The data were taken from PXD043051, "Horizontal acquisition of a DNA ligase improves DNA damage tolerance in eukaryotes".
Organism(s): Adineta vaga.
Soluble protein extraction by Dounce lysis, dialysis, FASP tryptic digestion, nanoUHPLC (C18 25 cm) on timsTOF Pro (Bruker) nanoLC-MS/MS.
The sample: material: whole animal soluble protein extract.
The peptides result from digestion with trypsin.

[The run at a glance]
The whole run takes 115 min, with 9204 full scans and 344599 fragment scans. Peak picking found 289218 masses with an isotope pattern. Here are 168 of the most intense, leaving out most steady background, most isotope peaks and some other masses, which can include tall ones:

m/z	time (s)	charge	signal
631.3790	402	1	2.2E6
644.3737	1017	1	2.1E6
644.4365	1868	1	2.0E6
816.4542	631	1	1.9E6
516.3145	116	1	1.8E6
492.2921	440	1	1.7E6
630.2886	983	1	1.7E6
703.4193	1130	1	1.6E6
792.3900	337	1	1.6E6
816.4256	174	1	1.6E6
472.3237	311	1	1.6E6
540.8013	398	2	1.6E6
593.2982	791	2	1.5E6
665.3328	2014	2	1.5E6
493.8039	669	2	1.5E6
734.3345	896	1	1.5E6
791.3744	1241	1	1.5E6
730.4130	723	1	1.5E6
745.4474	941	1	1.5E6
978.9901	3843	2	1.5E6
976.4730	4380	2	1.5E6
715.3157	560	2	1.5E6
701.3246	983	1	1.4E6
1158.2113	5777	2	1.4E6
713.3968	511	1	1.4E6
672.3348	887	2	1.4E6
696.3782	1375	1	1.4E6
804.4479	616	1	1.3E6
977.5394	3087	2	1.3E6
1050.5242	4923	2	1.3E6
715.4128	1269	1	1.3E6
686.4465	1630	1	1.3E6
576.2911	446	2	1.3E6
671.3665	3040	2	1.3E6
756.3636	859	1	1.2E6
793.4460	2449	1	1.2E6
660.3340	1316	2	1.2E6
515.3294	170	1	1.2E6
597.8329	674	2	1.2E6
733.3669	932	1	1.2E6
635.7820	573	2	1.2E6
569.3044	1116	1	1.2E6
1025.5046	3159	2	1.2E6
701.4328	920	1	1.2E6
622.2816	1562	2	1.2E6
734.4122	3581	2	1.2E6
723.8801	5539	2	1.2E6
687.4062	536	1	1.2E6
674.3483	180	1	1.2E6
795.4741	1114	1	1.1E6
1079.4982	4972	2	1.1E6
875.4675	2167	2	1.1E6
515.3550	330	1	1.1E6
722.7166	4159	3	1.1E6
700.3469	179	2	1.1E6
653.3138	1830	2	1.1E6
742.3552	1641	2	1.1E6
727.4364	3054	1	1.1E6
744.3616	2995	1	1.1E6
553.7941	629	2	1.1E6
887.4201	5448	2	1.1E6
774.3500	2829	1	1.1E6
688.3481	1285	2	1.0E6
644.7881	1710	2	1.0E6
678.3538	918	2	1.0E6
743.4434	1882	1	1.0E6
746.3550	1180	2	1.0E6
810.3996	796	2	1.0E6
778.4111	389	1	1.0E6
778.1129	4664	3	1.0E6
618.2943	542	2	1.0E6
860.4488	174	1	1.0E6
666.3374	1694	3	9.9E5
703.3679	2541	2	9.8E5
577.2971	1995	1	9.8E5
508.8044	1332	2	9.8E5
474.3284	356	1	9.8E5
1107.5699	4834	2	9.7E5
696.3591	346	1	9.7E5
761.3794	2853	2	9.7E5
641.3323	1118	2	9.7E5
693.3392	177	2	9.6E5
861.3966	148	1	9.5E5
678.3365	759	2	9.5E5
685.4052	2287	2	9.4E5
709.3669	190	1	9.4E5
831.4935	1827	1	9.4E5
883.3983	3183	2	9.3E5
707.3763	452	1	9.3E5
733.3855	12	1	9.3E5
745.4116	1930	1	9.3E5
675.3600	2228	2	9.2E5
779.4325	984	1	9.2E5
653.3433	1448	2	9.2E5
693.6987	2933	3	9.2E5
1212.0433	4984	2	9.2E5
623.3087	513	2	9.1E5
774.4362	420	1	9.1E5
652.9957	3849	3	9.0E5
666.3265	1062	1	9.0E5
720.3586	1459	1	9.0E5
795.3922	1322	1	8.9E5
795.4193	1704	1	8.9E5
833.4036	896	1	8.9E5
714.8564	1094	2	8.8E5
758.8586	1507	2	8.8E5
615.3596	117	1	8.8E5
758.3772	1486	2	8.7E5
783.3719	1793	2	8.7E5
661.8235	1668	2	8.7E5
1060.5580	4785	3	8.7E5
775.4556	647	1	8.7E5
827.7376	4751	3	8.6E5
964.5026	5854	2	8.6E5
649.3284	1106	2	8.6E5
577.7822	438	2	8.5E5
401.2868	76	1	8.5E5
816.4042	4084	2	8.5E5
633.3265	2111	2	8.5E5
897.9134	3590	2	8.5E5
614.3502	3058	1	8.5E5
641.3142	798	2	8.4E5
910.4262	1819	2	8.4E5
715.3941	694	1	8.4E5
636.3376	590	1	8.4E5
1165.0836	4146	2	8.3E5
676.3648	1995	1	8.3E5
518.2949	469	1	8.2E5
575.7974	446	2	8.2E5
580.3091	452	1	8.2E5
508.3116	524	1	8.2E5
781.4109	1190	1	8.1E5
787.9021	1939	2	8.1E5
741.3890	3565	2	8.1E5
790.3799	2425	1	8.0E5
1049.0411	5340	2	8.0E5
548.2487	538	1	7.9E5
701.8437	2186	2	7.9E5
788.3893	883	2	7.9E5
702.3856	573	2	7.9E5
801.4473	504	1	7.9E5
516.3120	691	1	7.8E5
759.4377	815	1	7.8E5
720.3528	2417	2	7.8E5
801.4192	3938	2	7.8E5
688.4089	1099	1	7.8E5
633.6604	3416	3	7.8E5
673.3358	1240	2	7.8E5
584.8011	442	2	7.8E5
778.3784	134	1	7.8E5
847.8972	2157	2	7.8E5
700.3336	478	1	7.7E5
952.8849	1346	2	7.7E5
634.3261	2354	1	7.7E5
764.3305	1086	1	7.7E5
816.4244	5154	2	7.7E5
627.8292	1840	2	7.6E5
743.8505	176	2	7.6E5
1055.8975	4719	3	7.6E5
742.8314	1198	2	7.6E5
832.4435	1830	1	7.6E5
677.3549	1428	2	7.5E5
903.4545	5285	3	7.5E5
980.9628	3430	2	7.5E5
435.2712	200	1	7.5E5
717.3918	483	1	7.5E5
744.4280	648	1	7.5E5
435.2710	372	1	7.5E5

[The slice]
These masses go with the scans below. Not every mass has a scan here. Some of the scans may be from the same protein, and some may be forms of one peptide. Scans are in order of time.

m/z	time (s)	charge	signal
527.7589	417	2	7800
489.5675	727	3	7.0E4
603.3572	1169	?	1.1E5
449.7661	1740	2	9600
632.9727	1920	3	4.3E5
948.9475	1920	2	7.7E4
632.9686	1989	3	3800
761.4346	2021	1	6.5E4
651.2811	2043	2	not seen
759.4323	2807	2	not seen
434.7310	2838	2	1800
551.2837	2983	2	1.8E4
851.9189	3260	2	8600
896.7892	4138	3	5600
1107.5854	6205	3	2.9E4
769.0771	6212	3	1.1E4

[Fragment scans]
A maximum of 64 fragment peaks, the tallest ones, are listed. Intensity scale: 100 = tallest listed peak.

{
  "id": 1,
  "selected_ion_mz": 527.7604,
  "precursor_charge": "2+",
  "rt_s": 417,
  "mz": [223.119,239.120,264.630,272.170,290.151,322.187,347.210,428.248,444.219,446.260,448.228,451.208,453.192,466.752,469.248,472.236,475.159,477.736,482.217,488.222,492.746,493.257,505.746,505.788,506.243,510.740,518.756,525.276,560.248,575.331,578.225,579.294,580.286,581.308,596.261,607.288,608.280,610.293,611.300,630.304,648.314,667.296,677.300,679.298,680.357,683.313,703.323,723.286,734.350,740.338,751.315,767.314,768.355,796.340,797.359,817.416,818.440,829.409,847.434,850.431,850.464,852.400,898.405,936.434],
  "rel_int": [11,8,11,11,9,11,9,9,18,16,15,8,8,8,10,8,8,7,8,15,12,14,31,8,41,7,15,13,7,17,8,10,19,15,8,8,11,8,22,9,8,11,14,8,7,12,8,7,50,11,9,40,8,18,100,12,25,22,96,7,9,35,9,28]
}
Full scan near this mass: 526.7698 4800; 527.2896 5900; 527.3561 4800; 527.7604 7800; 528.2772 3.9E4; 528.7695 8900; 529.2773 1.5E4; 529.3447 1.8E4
Peak assignments: 448.23 y3 +C(cam)IR, 611.30 y4 +Y, 740.34 y5 +E, 797.36 y6 +G, 444.22 b4, 607.29 b5 +Y, 767.31 b6 +C(cam), 936.43 y7-NH3, 518.76 precursor-H2O²⁺
ID: TRGEYC(cam)IR, 0.85
From: Uncharacterized protein (BJG266_LOCUS46239, A0A816FGK4, Adineta steineri)

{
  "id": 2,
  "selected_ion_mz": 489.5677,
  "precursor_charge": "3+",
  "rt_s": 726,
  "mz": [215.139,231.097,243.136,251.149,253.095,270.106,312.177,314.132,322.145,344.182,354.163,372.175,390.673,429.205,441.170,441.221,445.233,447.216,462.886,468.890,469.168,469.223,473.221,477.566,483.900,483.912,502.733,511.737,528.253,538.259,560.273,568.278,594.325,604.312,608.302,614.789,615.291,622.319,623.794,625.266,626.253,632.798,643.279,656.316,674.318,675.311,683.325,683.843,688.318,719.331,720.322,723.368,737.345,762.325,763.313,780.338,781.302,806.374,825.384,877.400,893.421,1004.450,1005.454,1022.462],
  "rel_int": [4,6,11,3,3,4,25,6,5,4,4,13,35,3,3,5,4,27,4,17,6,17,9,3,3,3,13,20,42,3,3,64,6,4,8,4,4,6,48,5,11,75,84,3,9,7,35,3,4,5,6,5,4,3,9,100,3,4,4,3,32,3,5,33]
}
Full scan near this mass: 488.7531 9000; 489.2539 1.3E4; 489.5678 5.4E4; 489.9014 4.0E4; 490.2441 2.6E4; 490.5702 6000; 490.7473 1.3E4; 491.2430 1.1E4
Peak assignments: none
ID: none found

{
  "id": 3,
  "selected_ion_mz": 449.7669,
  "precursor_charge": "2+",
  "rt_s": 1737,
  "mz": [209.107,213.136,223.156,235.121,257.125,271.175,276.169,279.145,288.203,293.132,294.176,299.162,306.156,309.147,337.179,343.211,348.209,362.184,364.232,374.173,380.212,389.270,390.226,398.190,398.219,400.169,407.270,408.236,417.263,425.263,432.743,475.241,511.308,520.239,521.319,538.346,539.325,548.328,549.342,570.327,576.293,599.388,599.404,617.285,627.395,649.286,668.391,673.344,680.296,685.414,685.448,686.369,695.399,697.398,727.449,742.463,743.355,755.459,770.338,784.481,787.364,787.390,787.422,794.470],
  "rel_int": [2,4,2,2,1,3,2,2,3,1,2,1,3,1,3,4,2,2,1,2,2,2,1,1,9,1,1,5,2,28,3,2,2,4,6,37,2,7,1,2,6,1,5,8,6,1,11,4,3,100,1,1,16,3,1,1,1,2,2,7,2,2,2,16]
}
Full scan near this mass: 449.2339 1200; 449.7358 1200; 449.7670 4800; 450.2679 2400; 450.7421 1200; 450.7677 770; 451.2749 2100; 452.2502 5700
Peak assignments: 425.26 y3 +LHR, 538.35 y4 +L, 685.41 y5 +F, 343.21 y5²⁺, 784.48 y6 +V, 408.24 y3-NH3, 521.32 y4-NH3, 668.39 y5-NH3, 570.33 b5-NH3, 364.23 int(LLH)
ID: NVFLLHR, 0.95
From: Uncharacterized protein (EDS130_LOCUS24224, A0A814V1G2, Adineta ricciae)

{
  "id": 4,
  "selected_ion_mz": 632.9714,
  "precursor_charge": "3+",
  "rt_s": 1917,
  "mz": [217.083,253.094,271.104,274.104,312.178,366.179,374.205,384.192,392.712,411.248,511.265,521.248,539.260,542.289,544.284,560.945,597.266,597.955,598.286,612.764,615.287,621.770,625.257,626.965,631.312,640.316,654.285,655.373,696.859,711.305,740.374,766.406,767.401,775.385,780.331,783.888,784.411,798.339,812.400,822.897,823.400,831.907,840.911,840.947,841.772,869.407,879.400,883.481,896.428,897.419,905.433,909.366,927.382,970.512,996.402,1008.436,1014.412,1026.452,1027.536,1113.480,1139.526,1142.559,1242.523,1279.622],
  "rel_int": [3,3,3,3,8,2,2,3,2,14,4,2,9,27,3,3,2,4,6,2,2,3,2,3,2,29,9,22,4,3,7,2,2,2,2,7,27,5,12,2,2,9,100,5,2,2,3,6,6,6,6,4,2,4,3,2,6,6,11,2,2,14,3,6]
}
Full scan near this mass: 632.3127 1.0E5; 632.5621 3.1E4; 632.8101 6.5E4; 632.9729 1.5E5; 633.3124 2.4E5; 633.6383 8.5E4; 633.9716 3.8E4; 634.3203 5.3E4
Peak assignments: 312.18 y2 +HR, 411.25 y3 +V, 542.29 y4 +M, 655.37 y5 +L, 784.41 y6 +E, 392.71 y6²⁺, 883.48 y7 +V, 970.51 y8 +S, 1027.54 y9 +G, 1142.56 y10 +D, 1279.62 y11 +H, 640.32 y11²⁺, 696.86 y12²⁺ +I, 740.37 y13²⁺ +S, 783.89 y14²⁺ +S, 812.40 y15²⁺ +G, 840.91 y16²⁺ +G, 560.95 y16³⁺, 905.43 y17²⁺ +E, 217.08 b2 +SE, 274.10 b3 +G, 927.38 b10, 1014.41 b11 +S, 1113.48 b12 +V, 1242.52 b13 +E, 621.77 b13²⁺, 766.41 y6-H2O, 631.31 y11-H2O²⁺, 775.39 y14-NH3²⁺, 831.91 y16-H2O²⁺, 896.43 y17-H2O²⁺, 909.37 b10-H2O, 996.40 b11-H2O, 612.76 b13-H2O²⁺, 626.97 precursor-H2O³⁺, 253.09 int(HD), 366.18 int(IHD)
ID: SEGGSSIHDGSVELMVHR, 0.75

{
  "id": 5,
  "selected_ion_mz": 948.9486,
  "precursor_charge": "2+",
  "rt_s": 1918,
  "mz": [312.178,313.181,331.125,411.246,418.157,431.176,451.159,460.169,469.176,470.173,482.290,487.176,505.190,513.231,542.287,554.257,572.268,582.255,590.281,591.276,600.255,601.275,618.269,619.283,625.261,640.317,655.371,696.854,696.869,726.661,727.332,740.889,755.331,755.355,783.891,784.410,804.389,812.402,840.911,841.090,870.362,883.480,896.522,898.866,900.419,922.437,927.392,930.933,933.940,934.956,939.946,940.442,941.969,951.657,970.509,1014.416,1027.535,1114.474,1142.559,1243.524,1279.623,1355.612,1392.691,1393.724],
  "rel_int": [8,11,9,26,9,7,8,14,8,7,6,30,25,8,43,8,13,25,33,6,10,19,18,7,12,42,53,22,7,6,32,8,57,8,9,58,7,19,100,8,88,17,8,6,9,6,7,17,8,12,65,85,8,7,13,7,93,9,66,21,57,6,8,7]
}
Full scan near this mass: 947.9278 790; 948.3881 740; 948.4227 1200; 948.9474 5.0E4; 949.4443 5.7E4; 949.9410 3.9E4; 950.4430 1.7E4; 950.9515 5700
Peak assignments: 312.18 y2 +HR, 411.25 y3 +V, 542.29 y4 +M, 655.37 y5 +L, 784.41 y6 +E, 883.48 y7 +V, 970.51 y8 +S, 1027.54 y9 +G, 1142.56 y10 +D, 1279.62 y11 +H, 640.32 y11²⁺, 1392.69 y12 +I, 696.85 y12²⁺, 783.89 y14²⁺ +SS, 812.40 y15²⁺ +G, 840.91 y16²⁺ +G, 331.13 b4, 418.16 b5 +S, 505.19 b6 +S, 618.27 b7 +I, 755.33 b8 +H, 870.36 b9 +D, 927.39 b10 +G, 1014.42 b11 +S, 1355.61 b14 +VEL, 487.18 b6-H2O, 600.26 b7-H2O, 590.28 a7, 727.33 a8, 939.95 precursor-H2O²⁺, 940.44 precursor-NH3²⁺
ID: SEGGSSIHDGSVELMVHR, 0.75

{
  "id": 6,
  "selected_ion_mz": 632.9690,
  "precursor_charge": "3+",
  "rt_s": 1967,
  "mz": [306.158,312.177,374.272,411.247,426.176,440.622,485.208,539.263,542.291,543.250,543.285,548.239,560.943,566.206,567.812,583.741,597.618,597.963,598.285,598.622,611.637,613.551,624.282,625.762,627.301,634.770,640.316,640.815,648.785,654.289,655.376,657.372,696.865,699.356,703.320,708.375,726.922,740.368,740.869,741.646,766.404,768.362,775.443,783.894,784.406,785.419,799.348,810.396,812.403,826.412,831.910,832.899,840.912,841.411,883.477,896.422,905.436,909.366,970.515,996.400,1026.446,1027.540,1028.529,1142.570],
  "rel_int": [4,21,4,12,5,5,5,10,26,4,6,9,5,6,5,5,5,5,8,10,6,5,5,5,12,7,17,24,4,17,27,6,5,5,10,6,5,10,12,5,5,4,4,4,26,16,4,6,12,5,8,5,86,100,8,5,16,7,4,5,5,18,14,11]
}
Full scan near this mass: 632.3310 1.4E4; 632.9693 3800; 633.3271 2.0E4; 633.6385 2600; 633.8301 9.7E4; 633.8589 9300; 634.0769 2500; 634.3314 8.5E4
Peak assignments: 312.18 y2 +HR, 411.25 y3 +V, 542.29 y4 +M, 655.38 y5 +L, 784.41 y6 +E, 883.48 y7 +V, 970.52 y8 +S, 1027.54 y9 +G, 1142.57 y10 +D, 640.32 y11²⁺ +H, 696.87 y12²⁺ +I, 740.37 y13²⁺ +S, 783.89 y14²⁺ +S, 812.40 y15²⁺ +G, 840.91 y16²⁺ +G, 560.94 y16³⁺, 905.44 y17²⁺ +E, 766.40 y6-H2O, 831.91 y16-H2O²⁺, 896.42 y17-H2O²⁺, 909.37 b10-H2O, 996.40 b11-H2O, 548.24 b12-H2O²⁺, 627.30 precursor-NH3³⁺, 640.82 y11²⁺+i, 740.87 y13²⁺+i, 841.41 y16²⁺+i
ID: SEGGSSIHDGSVELMVHR, 0.75

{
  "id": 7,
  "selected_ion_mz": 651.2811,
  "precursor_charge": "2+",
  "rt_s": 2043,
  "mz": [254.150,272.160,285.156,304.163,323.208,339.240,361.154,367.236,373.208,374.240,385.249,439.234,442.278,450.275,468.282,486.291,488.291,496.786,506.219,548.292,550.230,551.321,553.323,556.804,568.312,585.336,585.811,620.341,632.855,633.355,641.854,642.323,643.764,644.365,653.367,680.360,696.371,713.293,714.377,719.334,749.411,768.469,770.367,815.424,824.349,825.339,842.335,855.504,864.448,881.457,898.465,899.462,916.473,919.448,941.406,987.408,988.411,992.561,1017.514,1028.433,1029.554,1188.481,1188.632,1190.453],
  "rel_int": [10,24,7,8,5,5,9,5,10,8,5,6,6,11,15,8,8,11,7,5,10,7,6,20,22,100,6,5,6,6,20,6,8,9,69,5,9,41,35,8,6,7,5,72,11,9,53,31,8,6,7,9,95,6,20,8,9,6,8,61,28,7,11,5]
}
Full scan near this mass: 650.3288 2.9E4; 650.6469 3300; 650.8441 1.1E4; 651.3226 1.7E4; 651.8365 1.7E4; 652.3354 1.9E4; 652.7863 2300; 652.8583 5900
Peak assignments: 304.16 y2 +ER, 550.23 y4 +MD, 713.29 y5 +Y, 842.34 y6 +E, 941.41 y7 +V, 1028.43 y8 +S, 361.15 b3 +LC(cam)S
ID: LC(cam)SVEYMDER, 0.99
From: Uncharacterized protein (EDS130_LOCUS24224, A0A814V1G2, Adineta ricciae)

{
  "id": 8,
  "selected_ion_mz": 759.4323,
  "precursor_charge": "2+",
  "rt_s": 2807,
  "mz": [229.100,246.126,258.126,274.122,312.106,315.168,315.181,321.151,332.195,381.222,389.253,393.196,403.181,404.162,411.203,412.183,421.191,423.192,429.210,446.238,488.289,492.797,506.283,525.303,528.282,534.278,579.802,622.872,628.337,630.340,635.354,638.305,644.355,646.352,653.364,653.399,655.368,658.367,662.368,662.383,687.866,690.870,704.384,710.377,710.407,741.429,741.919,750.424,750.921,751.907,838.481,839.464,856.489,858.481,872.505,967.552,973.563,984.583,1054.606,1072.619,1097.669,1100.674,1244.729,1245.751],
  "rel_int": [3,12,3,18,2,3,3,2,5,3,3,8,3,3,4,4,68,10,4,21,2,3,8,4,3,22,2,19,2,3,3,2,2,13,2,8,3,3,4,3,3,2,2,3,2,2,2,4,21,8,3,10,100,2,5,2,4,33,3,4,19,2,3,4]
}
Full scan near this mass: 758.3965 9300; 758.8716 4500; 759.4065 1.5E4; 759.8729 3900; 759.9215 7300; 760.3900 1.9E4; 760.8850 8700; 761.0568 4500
Peak assignments: 332.20 y3 +QGK, 446.24 y4 +N, 646.35 y6 +TV, 856.49 y8 +PL, 984.58 y9 +K, 492.80 y9²⁺, 1097.67 y10 +I, 1244.73 y11 +F, 622.87 y11²⁺, 274.12 b2 +C(cam)L, 421.19 b3 +F, 534.28 b4 +I, 662.37 b5 +K, 872.51 b7 +PL, 973.56 b8 +T, 1072.62 b9 +V, 315.17 y3-NH3, 429.21 y4-NH3, 528.28 y5-NH3, 628.34 y6-H2O, 741.43 y7-H2O, 838.48 y8-H2O, 839.46 y8-NH3, 967.55 y9-NH3, 403.18 b3-H2O, 644.36 b5-H2O, 1054.61 b9-H2O, 246.13 a2, 393.20 a3, 506.28 a4, 750.42 precursor-H2O²⁺, 750.92 precursor-NH3²⁺, 389.25 int(FIK), 525.30 int(PLTVN), 653.36 int(PLTVNQ)
ID: C(cam)LFIKPLTVNQGK, 0.99
From: type I protein arginine methyltransferase (IZO911_LOCUS36523, A0A815H4Q4, Adineta steineri)

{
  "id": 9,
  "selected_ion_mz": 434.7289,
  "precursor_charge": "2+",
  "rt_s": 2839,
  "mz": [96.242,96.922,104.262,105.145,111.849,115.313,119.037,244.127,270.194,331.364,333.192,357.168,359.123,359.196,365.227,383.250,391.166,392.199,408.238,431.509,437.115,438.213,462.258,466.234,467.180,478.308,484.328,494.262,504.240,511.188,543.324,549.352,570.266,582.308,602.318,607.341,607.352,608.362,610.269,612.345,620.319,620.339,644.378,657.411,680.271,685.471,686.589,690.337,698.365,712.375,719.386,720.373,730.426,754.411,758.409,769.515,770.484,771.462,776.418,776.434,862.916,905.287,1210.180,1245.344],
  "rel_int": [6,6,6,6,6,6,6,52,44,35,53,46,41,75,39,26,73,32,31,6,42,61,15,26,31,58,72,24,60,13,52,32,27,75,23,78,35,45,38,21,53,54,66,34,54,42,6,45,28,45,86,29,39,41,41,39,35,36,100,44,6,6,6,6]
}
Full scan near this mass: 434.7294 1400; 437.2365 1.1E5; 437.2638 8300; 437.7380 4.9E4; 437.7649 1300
Peak assignments: none
ID: no peptide assigned

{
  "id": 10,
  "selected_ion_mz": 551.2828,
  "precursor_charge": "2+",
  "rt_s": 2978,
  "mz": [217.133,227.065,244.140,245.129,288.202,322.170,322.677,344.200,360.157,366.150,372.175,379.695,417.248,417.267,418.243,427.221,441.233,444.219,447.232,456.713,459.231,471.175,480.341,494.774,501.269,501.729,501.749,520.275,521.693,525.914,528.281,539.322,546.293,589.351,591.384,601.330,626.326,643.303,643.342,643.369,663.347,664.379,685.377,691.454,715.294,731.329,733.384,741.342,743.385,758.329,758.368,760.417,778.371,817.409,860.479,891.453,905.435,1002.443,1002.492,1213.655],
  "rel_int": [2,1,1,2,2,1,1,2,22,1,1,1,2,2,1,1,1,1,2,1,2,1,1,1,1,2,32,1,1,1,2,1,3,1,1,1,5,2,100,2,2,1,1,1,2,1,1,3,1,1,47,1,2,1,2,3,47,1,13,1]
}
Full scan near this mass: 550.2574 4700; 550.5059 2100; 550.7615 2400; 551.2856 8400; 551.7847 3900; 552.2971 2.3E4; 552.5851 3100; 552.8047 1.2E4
Peak assignments: none
ID: unknown

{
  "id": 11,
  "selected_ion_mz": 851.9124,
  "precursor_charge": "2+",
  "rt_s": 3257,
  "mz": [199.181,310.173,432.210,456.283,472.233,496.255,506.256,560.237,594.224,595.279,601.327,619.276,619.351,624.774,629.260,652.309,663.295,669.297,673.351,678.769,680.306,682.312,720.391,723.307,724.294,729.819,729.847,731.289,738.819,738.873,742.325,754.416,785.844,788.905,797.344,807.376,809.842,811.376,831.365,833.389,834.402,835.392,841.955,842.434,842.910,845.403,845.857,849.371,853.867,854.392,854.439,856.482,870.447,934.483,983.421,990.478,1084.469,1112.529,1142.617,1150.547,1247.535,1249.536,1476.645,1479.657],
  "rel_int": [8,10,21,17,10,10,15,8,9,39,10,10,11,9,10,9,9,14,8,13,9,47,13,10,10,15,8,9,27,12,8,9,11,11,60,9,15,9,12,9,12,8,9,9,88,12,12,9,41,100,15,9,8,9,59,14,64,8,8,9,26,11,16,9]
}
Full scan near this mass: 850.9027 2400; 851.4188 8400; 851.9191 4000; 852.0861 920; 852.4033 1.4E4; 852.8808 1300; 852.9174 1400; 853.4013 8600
Peak assignments: 595.28 y4, 682.31 y5 +S, 797.34 y6 +D, 983.42 y7 +W, 1084.47 y8 +T, 1247.54 y9 +Y, 1476.65 y12 +AGT, 738.82 y12²⁺, 456.28 b5, 619.35 b6 +Y, 720.39 b7 +T, 729.82 y12-H2O²⁺, 601.33 b6-H2O, 199.18 a2, 842.91 precursor-H2O²⁺
ID: LIAGTYTWDSYQER, 0.99
From: Uncharacterized protein (EDS130_LOCUS24224, A0A814V1G2, Adineta ricciae)

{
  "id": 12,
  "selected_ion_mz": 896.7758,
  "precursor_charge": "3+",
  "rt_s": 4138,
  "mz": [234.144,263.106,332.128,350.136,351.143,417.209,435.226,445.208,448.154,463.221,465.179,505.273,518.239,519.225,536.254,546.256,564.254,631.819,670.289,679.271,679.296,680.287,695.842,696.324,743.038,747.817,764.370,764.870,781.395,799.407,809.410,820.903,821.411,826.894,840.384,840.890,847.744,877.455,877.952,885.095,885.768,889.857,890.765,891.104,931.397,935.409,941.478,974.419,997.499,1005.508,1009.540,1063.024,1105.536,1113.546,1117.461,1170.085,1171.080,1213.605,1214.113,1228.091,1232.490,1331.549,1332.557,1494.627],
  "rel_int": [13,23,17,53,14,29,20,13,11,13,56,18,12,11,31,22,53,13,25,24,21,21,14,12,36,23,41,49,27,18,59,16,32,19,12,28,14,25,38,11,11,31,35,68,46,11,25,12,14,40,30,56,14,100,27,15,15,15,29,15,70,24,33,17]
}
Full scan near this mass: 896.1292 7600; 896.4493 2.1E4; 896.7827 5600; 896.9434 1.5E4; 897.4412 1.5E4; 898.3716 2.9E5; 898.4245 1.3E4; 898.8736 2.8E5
Peak assignments: 234.14 y2 +SK, 799.41 y7, 1009.54 y9 +PI, 505.27 y9²⁺, 695.84 y12²⁺ +EDH, 764.37 y13²⁺ +H, 820.90 y14²⁺ +I, 877.46 y15²⁺ +I, 941.48 y16²⁺ +Q, 1005.51 y17²⁺ +Q, 1063.02 y18²⁺ +D, 1113.55 y19²⁺ +T, 1170.09 y20²⁺ +L, 1213.61 y21²⁺ +S, 809.41 y21³⁺, 847.74 y22³⁺ +D, 263.11 b2 +FD, 350.14 b3 +S, 463.22 b4 +L, 679.30 b6 +TD, 935.41 b8 +QQ, 840.38 b14²⁺, 1228.09 b21²⁺, 781.40 y7-H2O, 332.13 b3-H2O, 445.21 b4-H2O, 546.26 b5-H2O, 435.23 a4, 890.77 precursor-H2O³⁺, 891.10 precursor-NH3³⁺, 764.87 y13²⁺+i, 877.95 y15²⁺+i, 1214.11 y21²⁺+i
ID: FDSLTDQQIIHEDHPIMSFTVSK, 0.99
From: CTLH domain-containing protein (QVE165_LOCUS42936, A0A815SHE6, Adineta steineri)

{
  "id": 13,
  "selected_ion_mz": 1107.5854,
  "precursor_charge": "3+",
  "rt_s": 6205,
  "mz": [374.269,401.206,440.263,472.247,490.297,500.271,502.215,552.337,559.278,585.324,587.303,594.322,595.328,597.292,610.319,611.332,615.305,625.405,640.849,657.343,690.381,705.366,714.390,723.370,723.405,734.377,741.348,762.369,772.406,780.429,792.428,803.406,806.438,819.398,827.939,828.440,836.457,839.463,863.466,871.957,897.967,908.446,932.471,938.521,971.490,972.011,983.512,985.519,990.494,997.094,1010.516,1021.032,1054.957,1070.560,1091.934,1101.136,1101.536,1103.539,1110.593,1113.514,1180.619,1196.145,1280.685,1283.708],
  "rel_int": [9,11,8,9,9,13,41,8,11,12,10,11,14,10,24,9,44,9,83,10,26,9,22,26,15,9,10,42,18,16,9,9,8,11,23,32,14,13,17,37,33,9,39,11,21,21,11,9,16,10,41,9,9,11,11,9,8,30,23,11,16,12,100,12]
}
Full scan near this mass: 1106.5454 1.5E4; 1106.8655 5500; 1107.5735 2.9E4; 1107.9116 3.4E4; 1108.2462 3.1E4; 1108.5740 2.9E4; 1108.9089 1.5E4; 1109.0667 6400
Peak assignments: none
ID: unknown

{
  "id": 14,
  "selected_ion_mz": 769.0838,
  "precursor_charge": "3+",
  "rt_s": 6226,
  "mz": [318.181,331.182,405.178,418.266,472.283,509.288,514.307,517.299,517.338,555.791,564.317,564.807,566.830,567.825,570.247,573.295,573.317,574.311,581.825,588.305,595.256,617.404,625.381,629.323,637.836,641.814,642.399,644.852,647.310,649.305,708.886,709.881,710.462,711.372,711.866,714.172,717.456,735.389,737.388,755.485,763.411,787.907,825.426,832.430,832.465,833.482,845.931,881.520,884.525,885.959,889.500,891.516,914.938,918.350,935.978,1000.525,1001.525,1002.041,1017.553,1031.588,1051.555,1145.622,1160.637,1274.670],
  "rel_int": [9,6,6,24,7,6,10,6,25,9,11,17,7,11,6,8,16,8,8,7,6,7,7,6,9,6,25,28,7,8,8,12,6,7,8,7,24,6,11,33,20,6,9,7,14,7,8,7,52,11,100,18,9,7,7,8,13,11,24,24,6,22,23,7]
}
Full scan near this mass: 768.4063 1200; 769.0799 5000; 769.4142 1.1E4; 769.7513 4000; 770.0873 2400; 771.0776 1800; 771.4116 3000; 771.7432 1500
Peak assignments: none
ID: unidentified
Part of the spectrum fits: KPVYGVIEFEQQGDTVVITGK [z=3] - 418.27 y4, 517.34 y5, 889.50 y9, 1017.55 y10, 1145.62 y11

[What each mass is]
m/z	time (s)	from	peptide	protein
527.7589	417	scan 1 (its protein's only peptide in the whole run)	TRGEYC(cam)IR	Uncharacterized protein (A0A816FGK4) (rests on one peptide)
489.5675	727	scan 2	unlabelled	-
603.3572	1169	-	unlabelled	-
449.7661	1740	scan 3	NVFLLHR	Uncharacterized protein (A0A814V1G2)
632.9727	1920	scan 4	SEGGSSIHDGSVELMVHR (uncertain)	-
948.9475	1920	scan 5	SEGGSSIHDGSVELMVHR (uncertain)	-
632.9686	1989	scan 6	SEGGSSIHDGSVELMVHR (uncertain)	-
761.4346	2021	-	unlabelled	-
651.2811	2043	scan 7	LC(cam)SVEYMDER	Uncharacterized protein (A0A814V1G2)
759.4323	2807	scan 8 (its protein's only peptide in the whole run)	C(cam)LFIKPLTVNQGK	type I protein arginine methyltransferase (A0A815H4Q4) (rests on one peptide)
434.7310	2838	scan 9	unlabelled	-
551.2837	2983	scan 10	unlabelled	-
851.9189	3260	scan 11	LIAGTYTWDSYQER	Uncharacterized protein (A0A814V1G2)
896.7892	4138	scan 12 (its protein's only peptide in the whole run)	FDSLTDQQIIHEDHPIMSFTVSK	CTLH domain-containing protein (A0A815SHE6) (rests on one peptide)
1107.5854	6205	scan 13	unlabelled	-
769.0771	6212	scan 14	unlabelled	-

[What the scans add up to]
- Scans 3, 7 and 11: 3 peptides of Uncharacterized protein (EDS130_LOCUS24224, A0A814V1G2, Adineta ricciae). These scans cover residues 59-65, 119-128 and 227-240 of its 612 residues.